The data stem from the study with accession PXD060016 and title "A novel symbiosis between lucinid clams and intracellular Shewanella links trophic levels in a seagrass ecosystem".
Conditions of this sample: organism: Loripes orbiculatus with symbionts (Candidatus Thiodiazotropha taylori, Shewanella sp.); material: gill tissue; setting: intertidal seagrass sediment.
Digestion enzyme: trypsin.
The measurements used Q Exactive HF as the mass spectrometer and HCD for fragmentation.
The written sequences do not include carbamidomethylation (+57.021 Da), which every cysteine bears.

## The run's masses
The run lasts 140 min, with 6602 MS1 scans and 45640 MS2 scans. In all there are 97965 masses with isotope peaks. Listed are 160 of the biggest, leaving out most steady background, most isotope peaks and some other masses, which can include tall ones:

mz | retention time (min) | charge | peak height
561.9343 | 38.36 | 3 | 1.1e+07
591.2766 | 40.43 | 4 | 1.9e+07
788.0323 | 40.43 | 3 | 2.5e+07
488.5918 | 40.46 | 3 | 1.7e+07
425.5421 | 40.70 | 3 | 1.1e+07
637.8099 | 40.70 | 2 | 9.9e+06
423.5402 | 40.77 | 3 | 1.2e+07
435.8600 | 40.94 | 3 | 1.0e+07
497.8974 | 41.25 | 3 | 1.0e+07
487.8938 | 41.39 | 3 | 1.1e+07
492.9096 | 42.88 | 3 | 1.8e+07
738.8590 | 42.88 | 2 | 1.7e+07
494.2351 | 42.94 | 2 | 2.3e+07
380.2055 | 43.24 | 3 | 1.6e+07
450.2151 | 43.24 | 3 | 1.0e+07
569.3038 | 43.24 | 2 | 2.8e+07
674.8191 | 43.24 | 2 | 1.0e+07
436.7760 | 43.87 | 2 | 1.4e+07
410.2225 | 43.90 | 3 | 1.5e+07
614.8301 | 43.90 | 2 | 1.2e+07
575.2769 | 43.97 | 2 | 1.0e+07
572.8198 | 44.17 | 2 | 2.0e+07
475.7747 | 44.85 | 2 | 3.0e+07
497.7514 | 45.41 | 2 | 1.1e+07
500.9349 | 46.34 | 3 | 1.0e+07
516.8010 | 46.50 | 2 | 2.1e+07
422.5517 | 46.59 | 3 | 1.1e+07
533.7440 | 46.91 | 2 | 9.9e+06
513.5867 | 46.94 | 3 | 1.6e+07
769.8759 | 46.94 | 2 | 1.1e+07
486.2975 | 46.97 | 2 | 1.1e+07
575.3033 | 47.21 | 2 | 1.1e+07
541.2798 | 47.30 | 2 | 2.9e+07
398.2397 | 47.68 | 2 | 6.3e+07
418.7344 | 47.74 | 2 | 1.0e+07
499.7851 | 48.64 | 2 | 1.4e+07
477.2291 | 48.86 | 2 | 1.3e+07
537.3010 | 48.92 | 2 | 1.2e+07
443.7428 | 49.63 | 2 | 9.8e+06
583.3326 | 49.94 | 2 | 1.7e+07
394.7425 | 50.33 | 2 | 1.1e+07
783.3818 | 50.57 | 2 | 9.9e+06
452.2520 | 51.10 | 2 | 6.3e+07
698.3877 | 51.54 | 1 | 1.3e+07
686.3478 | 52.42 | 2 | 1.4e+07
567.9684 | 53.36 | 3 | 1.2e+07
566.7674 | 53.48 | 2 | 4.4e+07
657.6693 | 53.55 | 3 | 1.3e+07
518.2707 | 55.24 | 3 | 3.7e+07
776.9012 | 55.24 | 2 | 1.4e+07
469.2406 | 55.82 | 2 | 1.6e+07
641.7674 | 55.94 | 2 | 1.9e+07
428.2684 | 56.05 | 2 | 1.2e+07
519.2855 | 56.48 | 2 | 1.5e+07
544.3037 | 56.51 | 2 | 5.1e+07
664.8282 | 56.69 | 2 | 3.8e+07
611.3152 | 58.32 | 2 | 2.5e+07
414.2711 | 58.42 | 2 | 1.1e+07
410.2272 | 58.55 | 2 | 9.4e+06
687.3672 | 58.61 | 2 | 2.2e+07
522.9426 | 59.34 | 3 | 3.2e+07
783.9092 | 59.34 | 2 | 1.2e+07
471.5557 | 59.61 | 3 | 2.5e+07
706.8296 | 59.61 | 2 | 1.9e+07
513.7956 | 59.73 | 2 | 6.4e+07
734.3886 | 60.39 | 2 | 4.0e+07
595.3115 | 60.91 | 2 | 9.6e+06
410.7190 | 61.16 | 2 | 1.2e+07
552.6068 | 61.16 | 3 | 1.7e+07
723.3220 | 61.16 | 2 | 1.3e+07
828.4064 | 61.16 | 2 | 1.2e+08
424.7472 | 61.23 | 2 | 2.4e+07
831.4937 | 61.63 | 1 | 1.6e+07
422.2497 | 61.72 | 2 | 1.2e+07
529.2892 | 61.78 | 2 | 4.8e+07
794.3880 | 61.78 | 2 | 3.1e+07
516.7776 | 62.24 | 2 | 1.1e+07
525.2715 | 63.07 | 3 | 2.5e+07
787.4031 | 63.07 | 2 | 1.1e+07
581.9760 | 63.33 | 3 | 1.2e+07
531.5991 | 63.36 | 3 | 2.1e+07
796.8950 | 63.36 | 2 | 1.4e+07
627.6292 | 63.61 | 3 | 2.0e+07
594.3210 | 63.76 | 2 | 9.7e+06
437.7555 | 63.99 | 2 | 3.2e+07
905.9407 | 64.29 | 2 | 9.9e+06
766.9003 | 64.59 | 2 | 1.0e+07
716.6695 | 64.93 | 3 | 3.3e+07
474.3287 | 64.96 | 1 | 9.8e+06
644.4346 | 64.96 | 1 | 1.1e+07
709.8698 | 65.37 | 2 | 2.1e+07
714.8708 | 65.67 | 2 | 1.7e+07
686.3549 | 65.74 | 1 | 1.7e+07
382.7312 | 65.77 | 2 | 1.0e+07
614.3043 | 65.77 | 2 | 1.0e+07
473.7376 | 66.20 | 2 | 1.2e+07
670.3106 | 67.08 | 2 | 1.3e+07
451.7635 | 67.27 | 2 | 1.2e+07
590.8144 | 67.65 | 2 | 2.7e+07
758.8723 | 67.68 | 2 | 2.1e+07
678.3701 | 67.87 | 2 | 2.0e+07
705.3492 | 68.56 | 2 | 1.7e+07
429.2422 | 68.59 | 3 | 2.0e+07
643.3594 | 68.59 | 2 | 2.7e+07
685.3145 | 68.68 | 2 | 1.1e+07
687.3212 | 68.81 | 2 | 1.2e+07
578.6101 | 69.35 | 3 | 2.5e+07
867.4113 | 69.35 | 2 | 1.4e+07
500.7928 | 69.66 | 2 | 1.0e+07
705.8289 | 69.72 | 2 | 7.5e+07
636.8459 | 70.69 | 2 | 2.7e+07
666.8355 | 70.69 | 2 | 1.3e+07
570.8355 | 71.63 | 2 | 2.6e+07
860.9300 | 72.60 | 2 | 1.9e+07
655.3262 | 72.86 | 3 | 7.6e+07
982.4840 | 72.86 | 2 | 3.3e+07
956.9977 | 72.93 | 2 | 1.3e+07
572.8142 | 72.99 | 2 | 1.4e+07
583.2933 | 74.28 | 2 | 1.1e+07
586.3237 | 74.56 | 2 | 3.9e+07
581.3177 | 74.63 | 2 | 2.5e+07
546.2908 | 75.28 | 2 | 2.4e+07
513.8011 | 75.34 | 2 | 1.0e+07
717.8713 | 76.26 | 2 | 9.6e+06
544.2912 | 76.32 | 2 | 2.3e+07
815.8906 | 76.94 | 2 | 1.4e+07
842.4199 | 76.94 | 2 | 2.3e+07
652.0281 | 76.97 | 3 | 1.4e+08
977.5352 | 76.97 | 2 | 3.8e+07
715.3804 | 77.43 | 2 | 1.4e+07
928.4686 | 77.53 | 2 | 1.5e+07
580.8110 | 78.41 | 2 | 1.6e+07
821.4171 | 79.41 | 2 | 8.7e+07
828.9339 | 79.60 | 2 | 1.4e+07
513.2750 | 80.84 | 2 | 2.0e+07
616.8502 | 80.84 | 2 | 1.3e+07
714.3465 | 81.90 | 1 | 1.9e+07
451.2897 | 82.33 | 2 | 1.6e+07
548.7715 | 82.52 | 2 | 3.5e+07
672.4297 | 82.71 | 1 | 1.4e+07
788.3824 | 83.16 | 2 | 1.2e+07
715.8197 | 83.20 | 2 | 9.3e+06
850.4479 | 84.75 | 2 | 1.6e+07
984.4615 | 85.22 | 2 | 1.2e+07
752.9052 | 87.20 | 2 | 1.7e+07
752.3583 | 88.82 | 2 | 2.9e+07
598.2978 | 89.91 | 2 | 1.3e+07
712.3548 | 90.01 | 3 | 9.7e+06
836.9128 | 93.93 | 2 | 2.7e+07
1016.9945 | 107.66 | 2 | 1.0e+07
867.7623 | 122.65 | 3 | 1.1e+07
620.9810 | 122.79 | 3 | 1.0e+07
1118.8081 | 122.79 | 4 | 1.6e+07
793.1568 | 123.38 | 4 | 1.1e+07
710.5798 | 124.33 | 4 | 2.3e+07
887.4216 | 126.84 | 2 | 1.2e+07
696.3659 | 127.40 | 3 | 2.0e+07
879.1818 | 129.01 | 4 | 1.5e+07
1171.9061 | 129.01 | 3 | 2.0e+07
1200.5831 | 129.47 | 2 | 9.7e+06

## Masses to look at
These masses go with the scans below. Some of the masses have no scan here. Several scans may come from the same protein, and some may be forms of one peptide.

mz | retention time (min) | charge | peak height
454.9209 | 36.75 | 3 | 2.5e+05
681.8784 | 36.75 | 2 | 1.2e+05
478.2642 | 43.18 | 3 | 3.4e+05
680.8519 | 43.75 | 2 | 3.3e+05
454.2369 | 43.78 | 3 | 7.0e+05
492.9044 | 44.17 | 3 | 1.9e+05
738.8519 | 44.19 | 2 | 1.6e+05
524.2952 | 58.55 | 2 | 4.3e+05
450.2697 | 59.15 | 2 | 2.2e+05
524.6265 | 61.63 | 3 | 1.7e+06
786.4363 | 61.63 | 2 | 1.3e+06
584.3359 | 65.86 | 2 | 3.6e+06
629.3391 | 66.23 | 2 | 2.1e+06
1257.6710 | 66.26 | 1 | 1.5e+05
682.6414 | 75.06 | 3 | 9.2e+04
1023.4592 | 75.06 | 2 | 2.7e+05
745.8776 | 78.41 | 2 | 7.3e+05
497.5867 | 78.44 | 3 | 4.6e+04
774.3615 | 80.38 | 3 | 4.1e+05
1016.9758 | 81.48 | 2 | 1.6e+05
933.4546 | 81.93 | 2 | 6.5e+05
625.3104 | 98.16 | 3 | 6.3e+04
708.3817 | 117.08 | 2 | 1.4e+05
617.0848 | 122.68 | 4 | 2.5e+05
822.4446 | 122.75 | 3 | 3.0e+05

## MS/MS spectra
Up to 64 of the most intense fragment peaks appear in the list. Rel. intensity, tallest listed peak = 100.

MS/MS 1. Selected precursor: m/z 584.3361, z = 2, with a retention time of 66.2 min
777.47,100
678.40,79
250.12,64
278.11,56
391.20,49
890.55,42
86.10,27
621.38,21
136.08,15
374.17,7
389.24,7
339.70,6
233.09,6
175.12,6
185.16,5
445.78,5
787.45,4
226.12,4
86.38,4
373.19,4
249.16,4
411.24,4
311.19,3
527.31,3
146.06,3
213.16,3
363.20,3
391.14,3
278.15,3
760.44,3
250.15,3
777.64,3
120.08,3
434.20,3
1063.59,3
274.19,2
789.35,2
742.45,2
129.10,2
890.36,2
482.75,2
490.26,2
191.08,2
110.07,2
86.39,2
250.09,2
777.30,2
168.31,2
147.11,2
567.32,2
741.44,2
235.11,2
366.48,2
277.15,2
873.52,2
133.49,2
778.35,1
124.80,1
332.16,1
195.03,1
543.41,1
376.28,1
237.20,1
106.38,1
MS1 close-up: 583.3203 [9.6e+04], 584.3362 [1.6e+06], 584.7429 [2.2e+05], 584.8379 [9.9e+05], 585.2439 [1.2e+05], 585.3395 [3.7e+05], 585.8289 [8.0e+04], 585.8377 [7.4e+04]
Top candidate: no confident match

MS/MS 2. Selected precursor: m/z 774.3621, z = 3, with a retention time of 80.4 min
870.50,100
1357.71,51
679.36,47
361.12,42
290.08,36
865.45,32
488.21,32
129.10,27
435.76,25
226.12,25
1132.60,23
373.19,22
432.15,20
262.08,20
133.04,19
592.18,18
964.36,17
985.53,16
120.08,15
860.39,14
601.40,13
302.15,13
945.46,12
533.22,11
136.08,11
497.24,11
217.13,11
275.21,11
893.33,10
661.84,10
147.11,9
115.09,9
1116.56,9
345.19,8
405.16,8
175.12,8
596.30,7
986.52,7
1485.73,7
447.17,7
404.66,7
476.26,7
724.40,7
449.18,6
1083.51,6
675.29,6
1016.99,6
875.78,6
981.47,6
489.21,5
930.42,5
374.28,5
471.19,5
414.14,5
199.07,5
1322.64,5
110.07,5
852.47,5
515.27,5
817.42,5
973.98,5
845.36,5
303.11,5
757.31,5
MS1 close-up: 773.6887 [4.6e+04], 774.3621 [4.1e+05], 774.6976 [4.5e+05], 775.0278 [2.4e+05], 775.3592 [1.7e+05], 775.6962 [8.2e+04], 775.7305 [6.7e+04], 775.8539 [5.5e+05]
Top candidate: CEAACPFGAPQFDPGDNIVKK
P(correct): 99%
Not ruled out: none
Protein: 4Fe-4S dicluster domain-containing protein (JAZ07_09070, A0A9E4P767, Candidatus Thiodiazotropha)
Ion assignments: 870.50 (y8); 1357.71 (y12); 679.36 (y12 2+); 361.12 (b3); 290.08 (b2); 865.45 (y16 2+); 488.21 (int PQFD); 129.10 (y1-H2O); 435.76 (y8 2+); 226.12 (int PQ); 1132.60 (y10); 373.19 (int PQF); 432.15 (b4); 262.08 (a2); 133.04 (a1); 964.36 (b9); 985.53 (y9); 120.08 (imm(F)); 601.40 (y5); 302.15 (int PFG); 945.46 (y17 2+); 275.21 (y2); 893.33 (b8); 147.11 (y1); 405.16 (int CPF); 596.30 (int PGDNIV); 374.28 (y3); 414.14 (b4-H2O); 303.11 (int AAC)

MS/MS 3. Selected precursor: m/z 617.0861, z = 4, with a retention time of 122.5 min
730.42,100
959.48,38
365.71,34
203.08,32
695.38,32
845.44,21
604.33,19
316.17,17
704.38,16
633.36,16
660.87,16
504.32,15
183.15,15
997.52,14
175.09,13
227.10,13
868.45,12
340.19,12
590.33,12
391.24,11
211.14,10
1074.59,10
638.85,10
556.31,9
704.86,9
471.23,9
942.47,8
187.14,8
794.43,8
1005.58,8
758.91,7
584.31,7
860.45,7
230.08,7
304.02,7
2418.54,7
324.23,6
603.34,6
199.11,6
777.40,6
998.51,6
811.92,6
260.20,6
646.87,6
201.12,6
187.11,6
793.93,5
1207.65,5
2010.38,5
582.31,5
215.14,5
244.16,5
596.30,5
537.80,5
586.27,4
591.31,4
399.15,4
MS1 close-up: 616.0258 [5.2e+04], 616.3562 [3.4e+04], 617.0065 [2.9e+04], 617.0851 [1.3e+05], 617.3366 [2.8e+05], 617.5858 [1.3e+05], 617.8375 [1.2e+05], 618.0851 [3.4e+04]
Top candidate: MAIVDKHTTPILSVNDPELMLK
P(correct): 98%
Not ruled out: none
Protein: Alcohol dehydrogenase (adhB, A0A5N5TUC7, Shewanella algae)
Ion assignments: 730.42 (y6); 959.48 (y8); 365.71 (y6 2+); 203.08 (b2); 695.38 (b13-H2O 2+); 845.44 (y7); 604.33 (b11 2+); 316.17 (b3); 704.38 (b13 2+); 633.36 (y5); 660.87 (b12 2+); 504.32 (y4); 183.15 (int PI-CO); 997.52 (b9); 175.09 (a2); 227.10 (int PE); 868.45 (b16 2+); 340.19 (int PEL); 391.24 (y3); 211.14 (int PI); 942.47 (y8-NH3); 584.31 (int PELML); 230.08 (int ND); 324.23 (int PIL); 199.11 (int TP); 777.40 (b7-H2O); 260.20 (y2); 201.12 (int LS); 187.11 (int SV); 1207.65 (b11)

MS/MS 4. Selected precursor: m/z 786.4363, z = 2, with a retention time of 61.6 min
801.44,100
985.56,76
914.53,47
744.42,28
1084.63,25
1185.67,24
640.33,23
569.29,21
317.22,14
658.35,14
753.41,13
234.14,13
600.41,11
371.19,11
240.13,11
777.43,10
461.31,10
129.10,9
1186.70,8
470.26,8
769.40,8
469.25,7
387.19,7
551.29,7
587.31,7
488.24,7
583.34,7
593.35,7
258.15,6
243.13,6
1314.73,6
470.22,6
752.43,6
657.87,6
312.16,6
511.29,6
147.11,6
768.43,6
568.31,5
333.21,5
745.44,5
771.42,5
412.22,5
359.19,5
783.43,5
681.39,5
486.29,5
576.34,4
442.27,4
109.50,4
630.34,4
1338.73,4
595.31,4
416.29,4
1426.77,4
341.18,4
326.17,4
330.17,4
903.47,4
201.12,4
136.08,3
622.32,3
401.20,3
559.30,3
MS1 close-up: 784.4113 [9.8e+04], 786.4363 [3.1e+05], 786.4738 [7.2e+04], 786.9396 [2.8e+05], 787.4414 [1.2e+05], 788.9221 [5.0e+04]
Top candidate: GSLETVAIGPADKVSK
P(correct): 99%
Not ruled out: none
Protein: 4Fe-4S dicluster domain-containing protein (JAZ07_09070, A0A9E4P767, Candidatus Thiodiazotropha)
Ion assignments: 801.44 (y8); 985.56 (y10); 914.53 (y9); 744.42 (y7); 1084.63 (y11); 1185.67 (y12); 640.33 (b7-H2O); 569.29 (b6-H2O); 658.35 (b7); 753.41 (b8-H2O); 234.14 (y2); 240.13 (b3-H2O); 777.43 (precursor-H2O 2+); 461.31 (y4); 129.10 (y1-H2O); 387.19 (b4); 587.31 (b6); 488.24 (b5); 593.35 (y12 2+); 258.15 (b3); 243.13 (int LE); 1314.73 (y13); 470.22 (b5-H2O); 657.87 (y13 2+); 511.29 (int PADKV); 147.11 (y1); 333.21 (y3); 771.42 (b8); 412.22 (int PADK); 359.19 (a4); 783.43 (y8-H2O); 576.34 (y5); 630.34 (y6-NH3); 1338.73 (b14); 201.12 (int SL); 401.20 (int ETVA); 559.30 (y5-NH3)

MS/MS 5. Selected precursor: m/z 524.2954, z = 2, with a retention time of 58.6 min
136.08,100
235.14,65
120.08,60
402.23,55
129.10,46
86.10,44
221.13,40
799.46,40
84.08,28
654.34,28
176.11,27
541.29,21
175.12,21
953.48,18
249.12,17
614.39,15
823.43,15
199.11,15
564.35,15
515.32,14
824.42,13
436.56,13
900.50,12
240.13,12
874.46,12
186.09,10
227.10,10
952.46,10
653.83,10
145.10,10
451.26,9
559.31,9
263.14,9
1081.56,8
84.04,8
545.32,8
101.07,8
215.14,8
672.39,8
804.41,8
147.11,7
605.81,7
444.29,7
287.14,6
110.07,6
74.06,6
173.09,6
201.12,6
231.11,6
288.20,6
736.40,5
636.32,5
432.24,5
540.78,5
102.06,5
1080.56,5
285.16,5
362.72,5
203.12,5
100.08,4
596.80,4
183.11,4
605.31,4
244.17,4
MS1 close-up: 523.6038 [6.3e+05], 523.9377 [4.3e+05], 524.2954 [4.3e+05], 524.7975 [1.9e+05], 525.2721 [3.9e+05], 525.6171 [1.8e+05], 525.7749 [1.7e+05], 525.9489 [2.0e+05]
Top candidate: FTGQVLPSAK
P(correct): 95%
Not ruled out: none
Protein: 3-hydroxydecanoyl-[acyl-carrier-protein] dehydratase (fabA, A0A944MCI5, Candidatus Thiodiazotropha)
Ion assignments: 120.08 (imm(F)); 402.23 (y4); 129.10 (y1-H2O); 86.10 (imm(L/I)); 221.13 (a2); 799.46 (y8); 84.08 (imm(K-NH3)); 249.12 (b2); 614.39 (y6); 515.32 (y5); 84.04 (imm(Q-NH3)); 101.07 (imm(Q)); 147.11 (y1); 287.14 (int TGQ); 74.06 (imm(T)); 201.12 (y2-NH3); 231.11 (b2-H2O); 285.16 (int GQV); 362.72 (y7-H2O 2+)
Probably co-isolated: YVPEKESGDLYLR [z=3] - 175.12 (y1); 263.14 (b2); 288.20 (y2); 451.26 (y3); 736.40 (y6); 823.43 (y7); 952.46 (y8); 1080.56 (y9)

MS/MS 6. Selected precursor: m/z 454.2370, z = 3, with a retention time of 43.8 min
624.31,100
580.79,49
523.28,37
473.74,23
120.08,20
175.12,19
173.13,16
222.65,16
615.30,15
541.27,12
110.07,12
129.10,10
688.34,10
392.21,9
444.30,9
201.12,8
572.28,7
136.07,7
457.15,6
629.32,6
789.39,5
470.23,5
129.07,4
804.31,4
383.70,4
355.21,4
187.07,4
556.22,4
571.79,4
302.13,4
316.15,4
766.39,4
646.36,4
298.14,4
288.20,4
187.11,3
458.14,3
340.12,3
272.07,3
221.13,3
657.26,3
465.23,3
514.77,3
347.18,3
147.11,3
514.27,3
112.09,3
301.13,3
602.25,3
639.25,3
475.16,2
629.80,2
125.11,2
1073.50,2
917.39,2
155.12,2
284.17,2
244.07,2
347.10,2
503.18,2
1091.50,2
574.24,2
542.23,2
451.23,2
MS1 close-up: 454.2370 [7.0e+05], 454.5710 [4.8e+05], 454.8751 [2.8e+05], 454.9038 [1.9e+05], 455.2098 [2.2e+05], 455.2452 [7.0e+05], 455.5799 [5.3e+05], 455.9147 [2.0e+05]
Top candidate: LSDVYHSDLRR
P(correct): 99%
Not ruled out: none
Ion assignments: 624.31 (y10 2+); 580.79 (y9 2+); 523.28 (y8 2+); 473.74 (y7 2+); 175.12 (y1); 173.13 (a2); 222.65 (y3 2+); 615.30 (y10-H2O 2+); 110.07 (imm(H)); 392.21 (y6 2+); 444.30 (y3); 201.12 (b2); 572.28 (y9-NH3 2+); 136.07 (imm(Y)); 383.70 (y6-NH3 2+); 571.79 (y9-H2O 2+); 302.13 (int SDV); 316.15 (b3); 766.39 (y6-NH3); 646.36 (y5); 298.14 (b3-H2O); 340.12 (int HSD); 465.23 (y7-NH3 2+); 514.77 (y8-NH3 2+); 514.27 (y8-H2O 2+); 112.09 (imm(R-NH3)); 301.13 (int YH); 917.39 (b8); 503.18 (int YHSD)

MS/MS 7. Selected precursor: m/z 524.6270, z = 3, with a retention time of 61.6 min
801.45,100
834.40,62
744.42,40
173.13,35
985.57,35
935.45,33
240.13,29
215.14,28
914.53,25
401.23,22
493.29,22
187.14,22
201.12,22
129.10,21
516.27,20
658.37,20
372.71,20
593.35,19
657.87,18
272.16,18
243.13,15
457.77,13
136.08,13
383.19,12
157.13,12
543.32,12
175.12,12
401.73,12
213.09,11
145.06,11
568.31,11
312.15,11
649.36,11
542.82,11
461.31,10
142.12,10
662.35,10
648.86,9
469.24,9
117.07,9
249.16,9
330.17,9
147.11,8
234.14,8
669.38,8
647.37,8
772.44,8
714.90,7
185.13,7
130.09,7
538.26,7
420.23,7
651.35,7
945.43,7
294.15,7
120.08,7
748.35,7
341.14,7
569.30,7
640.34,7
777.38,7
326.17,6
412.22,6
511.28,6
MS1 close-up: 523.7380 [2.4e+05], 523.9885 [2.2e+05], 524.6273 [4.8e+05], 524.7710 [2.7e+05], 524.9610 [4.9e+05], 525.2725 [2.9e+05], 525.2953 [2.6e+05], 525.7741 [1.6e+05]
Same neutral mass as scan 4, in a different charge state and at about the same time. The peaks in common include scan 4's y2, y4, y7, y8, y9, y10, y12 2+ and y13 2+.
Top candidate: GSLETVAIGPADKVSK
P(correct): 99%
Not ruled out: none
Protein: 4Fe-4S dicluster domain-containing protein (JAZ07_09070, A0A9E4P767, Candidatus Thiodiazotropha)
Ion assignments: 801.45 (y8); 744.42 (y7); 173.13 (int SL-CO); 985.57 (y10); 240.13 (b3-H2O); 215.14 (int LE-CO); 914.53 (y9); 401.23 (y8 2+); 493.29 (y10 2+); 201.12 (int SL); 129.10 (y1-H2O); 658.37 (y13 2+ iso1); 372.71 (y7 2+); 593.35 (y12 2+); 657.87 (y13 2+); 272.16 (int TVA); 243.13 (int LE); 457.77 (y9 2+); 157.13 (int AI-CO); 543.32 (y11 2+ iso1); 145.06 (b2); 312.15 (int SLE-H2O); 649.36 (y13-H2O 2+ iso1); 542.82 (y11 2+); 461.31 (y4); 648.86 (y13-H2O 2+); 117.07 (a2); 330.17 (int SLE); 147.11 (y1); 234.14 (y2); 647.37 (y6); 185.13 (int AI); 130.09 (y1-NH3); 341.14 (int GPAD); 569.30 (b6-H2O); 412.22 (int PADK); 511.28 (int PADKV)

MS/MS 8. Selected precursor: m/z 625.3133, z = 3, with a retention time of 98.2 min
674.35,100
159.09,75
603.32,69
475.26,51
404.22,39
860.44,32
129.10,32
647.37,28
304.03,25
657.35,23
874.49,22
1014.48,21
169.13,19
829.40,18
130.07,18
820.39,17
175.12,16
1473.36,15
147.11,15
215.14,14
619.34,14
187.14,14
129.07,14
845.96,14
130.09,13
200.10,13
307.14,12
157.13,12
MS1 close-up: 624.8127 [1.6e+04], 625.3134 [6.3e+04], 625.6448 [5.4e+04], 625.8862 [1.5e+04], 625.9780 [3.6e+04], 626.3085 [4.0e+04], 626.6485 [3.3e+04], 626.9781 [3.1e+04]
Top candidate: unassigned

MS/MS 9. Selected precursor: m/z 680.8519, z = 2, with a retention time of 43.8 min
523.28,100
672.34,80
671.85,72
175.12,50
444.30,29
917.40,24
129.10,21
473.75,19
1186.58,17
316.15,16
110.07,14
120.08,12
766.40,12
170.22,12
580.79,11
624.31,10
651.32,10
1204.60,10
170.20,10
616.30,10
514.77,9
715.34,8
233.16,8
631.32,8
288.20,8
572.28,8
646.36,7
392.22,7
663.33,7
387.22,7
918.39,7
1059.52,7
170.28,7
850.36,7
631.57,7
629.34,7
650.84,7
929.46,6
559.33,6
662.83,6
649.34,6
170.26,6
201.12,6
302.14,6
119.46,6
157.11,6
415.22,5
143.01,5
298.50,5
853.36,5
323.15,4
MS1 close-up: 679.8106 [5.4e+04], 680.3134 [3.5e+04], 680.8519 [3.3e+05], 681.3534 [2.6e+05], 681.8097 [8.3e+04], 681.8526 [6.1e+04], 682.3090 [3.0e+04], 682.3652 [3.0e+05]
Same neutral mass as scan 6, in a different charge state and at about the same time. The peaks in common include that scan's b8, y1, y3, y5, y7 2+, y8 2+, y9 2+ and y10 2+.
Top candidate: LSDVYHSDLRR
P(correct): 99%
Not ruled out: none
Ion assignments: 523.28 (y8 2+); 672.34 (precursor-NH3 2+); 671.85 (precursor-H2O 2+); 175.12 (y1); 444.30 (y3); 917.40 (b8); 473.75 (y7 2+); 1186.58 (b10); 316.15 (b3); 110.07 (imm(H)); 766.40 (y6-NH3); 580.79 (y9 2+); 624.31 (y10 2+); 514.77 (y8-NH3 2+); 715.34 (b6); 572.28 (y9-NH3 2+); 646.36 (y5); 387.22 (a4); 629.34 (y5-NH3); 929.46 (y7-NH3); 559.33 (y4); 201.12 (b2); 302.14 (int SDV); 157.11 (y1-H2O); 415.22 (b4)

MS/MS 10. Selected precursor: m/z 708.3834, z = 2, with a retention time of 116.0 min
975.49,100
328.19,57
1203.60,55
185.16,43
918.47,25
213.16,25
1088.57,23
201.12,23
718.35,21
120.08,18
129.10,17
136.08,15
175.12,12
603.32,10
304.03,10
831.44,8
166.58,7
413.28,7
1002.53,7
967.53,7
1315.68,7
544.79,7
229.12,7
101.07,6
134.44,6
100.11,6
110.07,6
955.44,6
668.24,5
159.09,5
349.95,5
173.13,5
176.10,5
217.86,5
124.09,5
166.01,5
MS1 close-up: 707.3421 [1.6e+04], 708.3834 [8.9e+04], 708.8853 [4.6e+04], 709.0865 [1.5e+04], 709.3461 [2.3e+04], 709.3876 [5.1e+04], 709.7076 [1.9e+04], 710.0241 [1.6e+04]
Top candidate: VLDIGSIDEIWR
P(correct): 99%
Not ruled out: none
Protein: 4Fe-4S dicluster domain-containing protein (JAZ07_09070, A0A9E4P767, Candidatus Thiodiazotropha)
Ion assignments: 975.49 (y8); 328.19 (b3); 1203.60 (y10); 185.16 (a2); 918.47 (y7); 213.16 (b2); 1088.57 (y9); 201.12 (int SI); 718.35 (y5); 175.12 (y1); 603.32 (y4); 831.44 (y6); 544.79 (y9 2+); 229.12 (int LD); 159.09 (imm(W)); 173.13 (int SI-CO)

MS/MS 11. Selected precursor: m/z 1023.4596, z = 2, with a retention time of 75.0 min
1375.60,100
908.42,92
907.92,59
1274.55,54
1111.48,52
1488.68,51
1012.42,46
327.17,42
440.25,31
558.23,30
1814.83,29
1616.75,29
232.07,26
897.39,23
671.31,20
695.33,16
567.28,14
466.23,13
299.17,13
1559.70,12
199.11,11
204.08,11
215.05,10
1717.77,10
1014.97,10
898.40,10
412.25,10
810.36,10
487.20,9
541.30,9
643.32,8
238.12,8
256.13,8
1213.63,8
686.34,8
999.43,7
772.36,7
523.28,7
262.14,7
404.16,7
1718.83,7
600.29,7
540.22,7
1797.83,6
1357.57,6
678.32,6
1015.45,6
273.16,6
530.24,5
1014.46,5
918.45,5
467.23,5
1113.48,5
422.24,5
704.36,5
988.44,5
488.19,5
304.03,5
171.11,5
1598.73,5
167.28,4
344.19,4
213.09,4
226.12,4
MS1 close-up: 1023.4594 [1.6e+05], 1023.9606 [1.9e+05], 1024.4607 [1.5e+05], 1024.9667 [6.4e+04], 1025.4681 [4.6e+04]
Top candidate: ACPTGAITYVDSDQTGFDK
P(correct): 99%
Not ruled out: none
Protein: 4Fe-4S dicluster domain-containing protein (JAZ07_02720, A0A9E4K9C0, Candidatus Thiodiazotropha)
Ion assignments: 1375.60 (y12); 908.42 (y17 2+ iso1); 907.92 (y17 2+); 1274.55 (y11); 1111.48 (y10); 1488.68 (y13); 1012.42 (y9); 327.17 (int PTGA); 440.25 (int PTGAI); 558.23 (b6); 1814.83 (y17); 1616.75 (y15); 232.07 (b2); 897.39 (y8); 671.31 (b7); 695.33 (y6); 567.28 (y5); 466.23 (y4); 1559.70 (y14); 199.11 (int PT); 204.08 (a2); 1717.77 (y16); 810.36 (y7); 487.20 (b5); 541.30 (int PTGAIT); 643.32 (a7); 238.12 (int PTG-H2O); 256.13 (int PTG); 772.36 (b8); 262.14 (y2); 540.22 (b6-H2O); 1797.83 (y17-NH3); 678.32 (y6-NH3); 530.24 (a6); 1014.46 (precursor-H2O 2+); 171.11 (int PT-CO); 1598.73 (y15-H2O)

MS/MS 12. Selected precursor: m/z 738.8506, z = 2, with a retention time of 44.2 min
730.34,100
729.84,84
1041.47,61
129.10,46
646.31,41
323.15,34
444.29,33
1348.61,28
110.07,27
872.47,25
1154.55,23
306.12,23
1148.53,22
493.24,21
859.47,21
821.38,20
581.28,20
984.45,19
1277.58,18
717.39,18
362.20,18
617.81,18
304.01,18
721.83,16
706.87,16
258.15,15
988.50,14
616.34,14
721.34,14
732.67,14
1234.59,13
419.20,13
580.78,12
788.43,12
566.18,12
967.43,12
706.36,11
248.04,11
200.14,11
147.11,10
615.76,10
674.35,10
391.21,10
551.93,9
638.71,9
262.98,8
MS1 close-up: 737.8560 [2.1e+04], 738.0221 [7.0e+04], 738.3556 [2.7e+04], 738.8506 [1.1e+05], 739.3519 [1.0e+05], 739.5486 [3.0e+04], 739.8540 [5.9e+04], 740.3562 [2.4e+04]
Top candidate: QGHLGYEQAMSQK
P(correct): 99%
Not ruled out: none
Protein: SoxXA-binding protein (JAZ07_17185, A0A9E4N5W8, Candidatus Thiodiazotropha)
Ion assignments: 730.34 (precursor-NH3 2+); 729.84 (precursor-H2O 2+); 1041.47 (y9); 129.10 (y1-H2O); 646.31 (y11 2+); 323.15 (b3); 1348.61 (y12); 110.07 (imm(H)); 1154.55 (y10); 306.12 (b3-NH3); 493.24 (y4); 821.38 (y7); 984.45 (b9); 362.20 (y3); 258.15 (y2-NH3); 419.20 (b4-NH3); 967.43 (b9-NH3); 147.11 (y1)

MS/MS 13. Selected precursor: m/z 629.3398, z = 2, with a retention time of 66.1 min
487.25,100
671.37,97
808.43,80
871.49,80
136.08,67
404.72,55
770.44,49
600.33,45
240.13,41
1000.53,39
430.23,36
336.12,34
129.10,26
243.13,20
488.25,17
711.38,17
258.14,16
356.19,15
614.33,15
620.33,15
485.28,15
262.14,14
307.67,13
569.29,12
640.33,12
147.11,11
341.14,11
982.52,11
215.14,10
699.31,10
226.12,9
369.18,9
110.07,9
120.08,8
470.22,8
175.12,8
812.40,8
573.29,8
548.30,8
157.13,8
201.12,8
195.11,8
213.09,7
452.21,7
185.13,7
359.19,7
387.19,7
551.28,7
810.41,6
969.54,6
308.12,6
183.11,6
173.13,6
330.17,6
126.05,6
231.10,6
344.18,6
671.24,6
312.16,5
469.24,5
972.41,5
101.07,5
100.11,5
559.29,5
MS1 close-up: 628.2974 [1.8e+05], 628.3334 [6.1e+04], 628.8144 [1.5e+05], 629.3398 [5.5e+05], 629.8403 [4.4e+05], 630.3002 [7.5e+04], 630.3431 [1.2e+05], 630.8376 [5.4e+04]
Against scan 4, the neutral mass is about 314.19 Da lighter. Shared peaks include that scan's b3, b4 and y1. Moved by the same mass: scan 4's y5 to 262.14 (y2 here), y7 to 430.23 (y4 here), y8 to 487.25 (y5 here), y9 to 600.33 (y6 here), y10 to 671.37 (y7 here).
Top candidate: GSLETVAIGPADK
P(correct): 99%
Not ruled out: none
Protein: 4Fe-4S dicluster domain-containing protein (JAZ07_09070, A0A9E4P767, Candidatus Thiodiazotropha)
Ion assignments: 487.25 (y5); 671.37 (y7); 871.49 (y9); 770.44 (y8); 600.33 (y6); 240.13 (b3-H2O); 1000.53 (y10); 430.23 (y4); 129.10 (y1-H2O); 243.13 (int LE); 258.14 (b3); 620.33 (precursor-H2O 2+); 262.14 (y2); 569.29 (b6-H2O); 640.33 (b7-H2O); 147.11 (y1); 341.14 (int GPAD); 982.52 (y10-H2O); 215.14 (int LE-CO); 226.12 (int GPA); 369.18 (b4-H2O); 470.22 (b5-H2O); 548.30 (y11-H2O 2+); 157.13 (int AI-CO); 201.12 (int SL); 213.09 (int ET-H2O); 185.13 (int AI); 387.19 (b4); 183.11 (int SL-H2O); 173.13 (int SL-CO); 330.17 (int SLE); 231.10 (int ET); 344.18 (int LET); 312.16 (int SLE-H2O); 469.24 (y5-H2O)

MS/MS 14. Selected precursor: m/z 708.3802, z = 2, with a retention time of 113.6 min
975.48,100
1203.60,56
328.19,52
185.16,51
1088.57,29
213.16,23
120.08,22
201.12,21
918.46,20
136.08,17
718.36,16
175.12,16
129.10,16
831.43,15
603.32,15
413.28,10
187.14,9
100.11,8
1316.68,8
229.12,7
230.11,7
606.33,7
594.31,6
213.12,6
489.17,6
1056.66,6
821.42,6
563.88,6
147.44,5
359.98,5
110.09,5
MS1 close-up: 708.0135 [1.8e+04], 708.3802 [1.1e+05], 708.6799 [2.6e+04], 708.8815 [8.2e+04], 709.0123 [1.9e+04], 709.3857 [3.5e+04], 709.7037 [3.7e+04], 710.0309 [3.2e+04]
The same precursor as scan 10, but 2 min earlier. Recurring here: that scan's y1, y4, y5, y6, y7, y8, y9 and y10.
Top candidate: VLDIGSIDEIWR
P(correct): 99%
Not ruled out: none
Protein: 4Fe-4S dicluster domain-containing protein (JAZ07_09070, A0A9E4P767, Candidatus Thiodiazotropha)
Ion assignments: 975.48 (y8); 1203.60 (y10); 328.19 (b3); 185.16 (a2); 1088.57 (y9); 213.16 (b2); 201.12 (int SI); 918.46 (y7); 718.36 (y5); 175.12 (y1); 831.43 (y6); 603.32 (y4); 1316.68 (y11); 229.12 (int LD)

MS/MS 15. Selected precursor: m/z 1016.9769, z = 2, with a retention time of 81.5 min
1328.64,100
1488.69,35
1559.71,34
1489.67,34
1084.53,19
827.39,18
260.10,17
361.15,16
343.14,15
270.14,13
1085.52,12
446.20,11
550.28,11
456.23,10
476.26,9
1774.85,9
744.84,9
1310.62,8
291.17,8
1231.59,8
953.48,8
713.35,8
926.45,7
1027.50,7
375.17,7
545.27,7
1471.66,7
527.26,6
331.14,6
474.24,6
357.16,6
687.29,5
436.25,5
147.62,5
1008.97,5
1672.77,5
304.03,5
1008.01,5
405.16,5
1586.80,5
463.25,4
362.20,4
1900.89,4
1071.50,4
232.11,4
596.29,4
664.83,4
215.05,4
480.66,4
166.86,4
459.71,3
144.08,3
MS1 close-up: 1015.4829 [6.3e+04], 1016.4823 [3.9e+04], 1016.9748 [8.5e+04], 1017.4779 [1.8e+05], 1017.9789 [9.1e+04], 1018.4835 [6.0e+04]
Top candidate: VCTIACPFGTVNYSTASGK
P(correct): 99%
Not ruled out: none
Protein: 4Fe-4S dicluster domain-containing protein (JAZ07_02720, A0A9E4K9C0, Candidatus Thiodiazotropha)
Ion assignments: 1328.64 (y13); 1488.69 (y14); 1559.71 (y15); 1084.53 (y11); 827.39 (y8); 260.10 (b2); 361.15 (b3); 343.14 (b3-H2O); 446.20 (int CTIA); 550.28 (y6); 456.23 (b4-H2O); 744.84 (y14 2+); 1310.62 (y13-H2O); 291.17 (y3); 1231.59 (y12); 713.35 (y7); 926.45 (y9); 1027.50 (y10); 375.17 (int CTI); 545.27 (b5); 1471.66 (y14-NH3); 527.26 (b5-H2O); 474.24 (b4); 357.16 (int CTI-H2O); 687.29 (b6-H2O); 405.16 (int CPF); 463.25 (y5); 362.20 (y4); 232.11 (a2); 664.83 (y13 2+)

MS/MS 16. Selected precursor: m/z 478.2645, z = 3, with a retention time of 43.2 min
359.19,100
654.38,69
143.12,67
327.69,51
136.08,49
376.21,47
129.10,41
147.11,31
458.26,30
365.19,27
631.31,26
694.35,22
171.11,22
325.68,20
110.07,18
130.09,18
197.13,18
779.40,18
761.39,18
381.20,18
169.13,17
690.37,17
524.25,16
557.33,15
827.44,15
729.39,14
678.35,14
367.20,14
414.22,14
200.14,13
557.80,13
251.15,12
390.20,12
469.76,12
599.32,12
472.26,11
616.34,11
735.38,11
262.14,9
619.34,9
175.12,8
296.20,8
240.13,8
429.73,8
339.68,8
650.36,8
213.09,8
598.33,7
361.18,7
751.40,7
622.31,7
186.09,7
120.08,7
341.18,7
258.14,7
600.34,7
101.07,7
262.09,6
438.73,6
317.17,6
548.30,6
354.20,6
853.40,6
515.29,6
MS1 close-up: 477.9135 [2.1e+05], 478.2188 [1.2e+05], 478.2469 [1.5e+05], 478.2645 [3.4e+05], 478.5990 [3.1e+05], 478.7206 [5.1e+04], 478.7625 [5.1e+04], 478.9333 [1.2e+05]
Top candidate: KRETYTPVVPDK
P(correct): 99%
Not ruled out: none
Protein: 4Fe-4S dicluster domain-containing protein (JAZ07_09070, A0A9E4P767, Candidatus Thiodiazotropha)
Ion assignments: 359.19 (y3); 654.38 (y6); 327.69 (y6 2+); 136.08 (imm(Y)); 129.10 (y1-H2O); 147.11 (y1); 458.26 (y4); 130.09 (y1-NH3); 197.13 (int PV); 779.40 (b6); 761.39 (b6-H2O); 381.20 (b6-H2O 2+); 169.13 (int PV-CO); 557.33 (y5); 678.35 (b5); 390.20 (b6 2+); 472.26 (precursor-H2O 3+); 262.14 (y2); 296.20 (int PVV); 429.73 (b7-H2O 2+); 339.68 (b5 2+); 650.36 (a5); 213.09 (int PD); 751.40 (a6); 341.18 (y3-H2O); 438.73 (b7 2+); 515.29 (b4)

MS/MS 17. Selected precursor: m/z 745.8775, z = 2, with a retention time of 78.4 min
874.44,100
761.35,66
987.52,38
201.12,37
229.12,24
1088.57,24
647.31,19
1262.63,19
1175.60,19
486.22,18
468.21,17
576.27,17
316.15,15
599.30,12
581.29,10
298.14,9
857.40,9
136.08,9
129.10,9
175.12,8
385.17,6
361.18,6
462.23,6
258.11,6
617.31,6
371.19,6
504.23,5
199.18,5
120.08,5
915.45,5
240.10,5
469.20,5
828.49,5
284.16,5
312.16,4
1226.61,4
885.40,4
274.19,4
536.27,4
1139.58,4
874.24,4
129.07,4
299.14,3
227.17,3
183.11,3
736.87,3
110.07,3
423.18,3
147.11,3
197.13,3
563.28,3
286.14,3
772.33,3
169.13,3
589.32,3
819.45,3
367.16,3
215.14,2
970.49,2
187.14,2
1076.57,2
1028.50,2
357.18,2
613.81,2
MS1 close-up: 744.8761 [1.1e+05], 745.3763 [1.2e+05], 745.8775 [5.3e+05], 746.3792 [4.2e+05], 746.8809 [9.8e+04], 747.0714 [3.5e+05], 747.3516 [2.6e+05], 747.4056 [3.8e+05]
Top candidate: DLSSTILNANTGER
P(correct): 99%
Not ruled out: none
Protein: Uncharacterized protein (JAZ07_12820, A0A9E4P5R0, Candidatus Thiodiazotropha)
Ion assignments: 874.44 (y8); 761.35 (y7); 987.52 (y9); 201.12 (a2); 229.12 (b2); 1088.57 (y10); 647.31 (y6); 1262.63 (y12); 1175.60 (y11); 486.22 (b5-H2O); 576.27 (y5); 316.15 (b3); 599.30 (b6-H2O); 298.14 (b3-H2O); 857.40 (y8-NH3); 175.12 (y1); 385.17 (b4-H2O); 361.18 (y3); 462.23 (y4); 617.31 (b6); 504.23 (b5); 199.18 (int IL-CO); 536.27 (y10-NH3 2+); 227.17 (int IL); 736.87 (precursor-H2O 2+); 197.13 (int TI-H2O); 589.32 (a6); 215.14 (int TI); 970.49 (y9-NH3); 187.14 (int TI-CO)

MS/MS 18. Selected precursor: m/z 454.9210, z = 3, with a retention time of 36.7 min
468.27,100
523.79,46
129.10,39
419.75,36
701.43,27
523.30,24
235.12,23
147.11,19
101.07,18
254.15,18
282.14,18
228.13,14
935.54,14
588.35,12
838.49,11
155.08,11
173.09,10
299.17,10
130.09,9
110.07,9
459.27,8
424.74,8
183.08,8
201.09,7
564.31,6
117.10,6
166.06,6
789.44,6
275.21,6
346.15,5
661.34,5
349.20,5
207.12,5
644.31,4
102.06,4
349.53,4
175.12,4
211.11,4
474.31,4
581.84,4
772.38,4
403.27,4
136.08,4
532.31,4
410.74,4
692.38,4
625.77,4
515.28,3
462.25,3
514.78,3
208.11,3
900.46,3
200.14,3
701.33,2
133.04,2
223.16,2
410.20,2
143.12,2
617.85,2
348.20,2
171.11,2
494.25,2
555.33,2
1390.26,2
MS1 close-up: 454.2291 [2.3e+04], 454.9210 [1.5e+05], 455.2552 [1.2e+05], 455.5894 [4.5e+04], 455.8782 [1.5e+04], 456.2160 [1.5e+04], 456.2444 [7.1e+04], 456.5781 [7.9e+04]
Top candidate: EAVQPHLNAGAKK
P(correct): 99%
Not ruled out: none
Ion assignments: 468.27 (y9 2+); 523.79 (y10-NH3 2+); 129.10 (y1-H2O); 419.75 (y8 2+); 701.43 (y7); 235.12 (int PH); 147.11 (y1); 101.07 (imm(Q)); 282.14 (b3-H2O); 228.13 (int VQ); 935.54 (y9); 588.35 (y6); 838.49 (y8); 173.09 (a2); 299.17 (int AVQ); 130.09 (y1-NH3); 110.07 (imm(H)); 183.08 (b2-H2O); 201.09 (b2); 275.21 (y2); 207.12 (int PH-CO); 644.31 (b6-H2O); 102.06 (a1); 474.31 (y5); 581.84 (y11 2+); 403.27 (y4); 532.31 (y10 2+); 462.25 (int VQPH); 200.14 (int AK); 410.20 (b4-H2O); 143.12 (int AV-CO); 348.20 (int PHL); 171.11 (int AV)

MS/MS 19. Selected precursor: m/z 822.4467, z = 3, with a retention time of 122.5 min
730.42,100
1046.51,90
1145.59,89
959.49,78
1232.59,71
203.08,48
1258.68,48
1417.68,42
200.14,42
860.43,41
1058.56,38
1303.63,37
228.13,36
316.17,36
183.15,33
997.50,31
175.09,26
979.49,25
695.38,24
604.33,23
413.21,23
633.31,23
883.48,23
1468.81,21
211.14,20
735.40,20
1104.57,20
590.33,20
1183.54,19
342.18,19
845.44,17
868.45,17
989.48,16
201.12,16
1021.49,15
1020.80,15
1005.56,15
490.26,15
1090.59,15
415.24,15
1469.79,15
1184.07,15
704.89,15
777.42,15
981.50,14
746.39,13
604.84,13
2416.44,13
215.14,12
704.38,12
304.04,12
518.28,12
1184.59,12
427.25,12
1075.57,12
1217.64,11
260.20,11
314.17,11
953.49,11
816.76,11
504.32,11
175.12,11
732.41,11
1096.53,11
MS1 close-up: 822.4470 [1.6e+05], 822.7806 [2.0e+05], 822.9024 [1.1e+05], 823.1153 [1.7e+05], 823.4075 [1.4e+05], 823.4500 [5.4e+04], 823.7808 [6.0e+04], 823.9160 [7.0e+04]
The same neutral mass as scan 3, in a different charge state and at about the same time. The peaks in common include that scan's b11 2+, b13 2+, b16 2+, y2, y4, y6, y7 and y8.
Top candidate: MAIVDKHTTPILSVNDPELMLK
P(correct): 98%
Not ruled out: none
Protein: Alcohol dehydrogenase (adhB, A0A5N5TUC7, Shewanella algae)
Ion assignments: 730.42 (y6); 1145.59 (y10); 959.49 (y8); 203.08 (b2); 1258.68 (y11); 1058.56 (y9); 316.17 (b3); 183.15 (int PI-CO); 997.50 (b9); 175.09 (a2); 979.49 (b9-H2O); 695.38 (b13-H2O 2+); 604.33 (b11 2+); 1468.81 (y13); 211.14 (int PI); 845.44 (y7); 868.45 (b16 2+); 201.12 (int LS); 490.26 (b9-H2O 2+); 415.24 (b4); 704.89 (b13 2+ iso1); 777.42 (b7-H2O); 981.50 (b18 2+); 704.38 (b13 2+); 1075.57 (y19 2+); 260.20 (y2); 816.76 (precursor-NH3 3+); 504.32 (y4)

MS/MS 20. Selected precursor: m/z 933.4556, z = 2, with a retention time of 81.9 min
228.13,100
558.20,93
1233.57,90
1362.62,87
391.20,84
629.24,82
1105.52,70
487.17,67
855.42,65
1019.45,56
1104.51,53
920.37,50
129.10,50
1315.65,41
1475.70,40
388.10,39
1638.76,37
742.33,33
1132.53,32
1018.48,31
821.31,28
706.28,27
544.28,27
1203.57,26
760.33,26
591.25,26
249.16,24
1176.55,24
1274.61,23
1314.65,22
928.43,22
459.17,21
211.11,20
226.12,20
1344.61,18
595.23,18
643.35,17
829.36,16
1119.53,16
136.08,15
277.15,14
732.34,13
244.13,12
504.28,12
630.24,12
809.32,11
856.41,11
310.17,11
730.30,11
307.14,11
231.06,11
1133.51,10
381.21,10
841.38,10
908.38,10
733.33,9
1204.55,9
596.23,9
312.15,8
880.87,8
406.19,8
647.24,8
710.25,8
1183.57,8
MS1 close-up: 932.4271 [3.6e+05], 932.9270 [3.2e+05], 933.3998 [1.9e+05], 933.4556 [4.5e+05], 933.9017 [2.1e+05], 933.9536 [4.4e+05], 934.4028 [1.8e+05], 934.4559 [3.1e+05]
Top candidate: VQYIEGGTYPDVYAYK
P(correct): 99%
Not ruled out: none
Protein: 4Fe-4S dicluster domain-containing protein (JAZ07_09070, A0A9E4P767, Candidatus Thiodiazotropha)
Ion assignments: 228.13 (b2); 1233.57 (y11); 1362.62 (y12); 391.20 (b3); 855.42 (y7); 129.10 (y1-H2O); 1475.70 (y13); 1638.76 (y14); 1018.48 (y8); 544.28 (y4); 1176.55 (y10); 211.11 (b2-NH3); 1344.61 (y12-H2O); 643.35 (y5); 1119.53 (y9); 136.08 (imm(Y)); 504.28 (b4); 310.17 (y2); 381.21 (y3); 406.19 (int YIE)

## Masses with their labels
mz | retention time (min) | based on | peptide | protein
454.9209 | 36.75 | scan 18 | EAVQPHLNAGAKK | -
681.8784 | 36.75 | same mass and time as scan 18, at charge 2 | EAVQPHLNAGAKK | -
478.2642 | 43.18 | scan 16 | KRETYTPVVPDK | 4Fe-4S dicluster domain-containing protein (A0A9E4P767)
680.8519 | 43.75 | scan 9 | LSDVYHSDLRR | -
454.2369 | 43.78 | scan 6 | LSDVYHSDLRR | -
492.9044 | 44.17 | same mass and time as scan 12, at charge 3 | QGHLGYEQAMSQK | SoxXA-binding protein (A0A9E4N5W8)
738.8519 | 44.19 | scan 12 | QGHLGYEQAMSQK | SoxXA-binding protein (A0A9E4N5W8)
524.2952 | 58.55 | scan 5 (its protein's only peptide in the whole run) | FTGQVLPSAK | fabA (rests on one peptide)
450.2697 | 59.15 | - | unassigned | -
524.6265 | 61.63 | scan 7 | GSLETVAIGPADKVSK | 4Fe-4S dicluster domain-containing protein (A0A9E4P767)
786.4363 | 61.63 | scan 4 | GSLETVAIGPADKVSK | 4Fe-4S dicluster domain-containing protein (A0A9E4P767)
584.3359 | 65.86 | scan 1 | unassigned | -
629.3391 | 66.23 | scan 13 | GSLETVAIGPADK | 4Fe-4S dicluster domain-containing protein (A0A9E4P767)
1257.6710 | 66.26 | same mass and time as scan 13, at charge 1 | GSLETVAIGPADK | 4Fe-4S dicluster domain-containing protein (A0A9E4P767)
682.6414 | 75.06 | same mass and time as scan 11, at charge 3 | ACPTGAITYVDSDQTGFDK | 4Fe-4S dicluster domain-containing protein (A0A9E4K9C0)
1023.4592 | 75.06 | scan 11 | ACPTGAITYVDSDQTGFDK | 4Fe-4S dicluster domain-containing protein (A0A9E4K9C0)
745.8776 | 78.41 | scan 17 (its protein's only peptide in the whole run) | DLSSTILNANTGER | Uncharacterized protein (A0A9E4P5R0) (rests on one peptide)
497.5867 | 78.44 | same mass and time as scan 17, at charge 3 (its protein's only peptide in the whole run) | DLSSTILNANTGER | Uncharacterized protein (A0A9E4P5R0) (rests on one peptide)
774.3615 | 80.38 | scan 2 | CEAACPFGAPQFDPGDNIVKK | 4Fe-4S dicluster domain-containing protein (A0A9E4P767)
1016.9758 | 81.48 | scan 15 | VCTIACPFGTVNYSTASGK | 4Fe-4S dicluster domain-containing protein (A0A9E4K9C0)
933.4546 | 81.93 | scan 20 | VQYIEGGTYPDVYAYK | 4Fe-4S dicluster domain-containing protein (A0A9E4P767)
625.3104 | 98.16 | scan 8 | unassigned | -
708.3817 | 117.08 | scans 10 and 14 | VLDIGSIDEIWR | 4Fe-4S dicluster domain-containing protein (A0A9E4P767)
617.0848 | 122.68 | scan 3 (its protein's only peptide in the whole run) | MAIVDKHTTPILSVNDPELMLK | adhB (rests on one peptide)
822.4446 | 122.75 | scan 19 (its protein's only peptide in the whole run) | MAIVDKHTTPILSVNDPELMLK | adhB (rests on one peptide)

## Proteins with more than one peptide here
- Scans 2, 4, 7, 10, 13, 14, 16 and 20: 6 peptides of 4Fe-4S dicluster domain-containing protein (JAZ07_09070, A0A9E4P767, Candidatus Thiodiazotropha). These scans cover residues 18-29, 65-80, 124-144 and 168-195 of its 221 residues.
- Scans 11 and 15: 2 peptides of 4Fe-4S dicluster domain-containing protein (JAZ07_02720, A0A9E4K9C0, Candidatus Thiodiazotropha). These scans cover residues 91-109 and 125-143 of its 154 residues.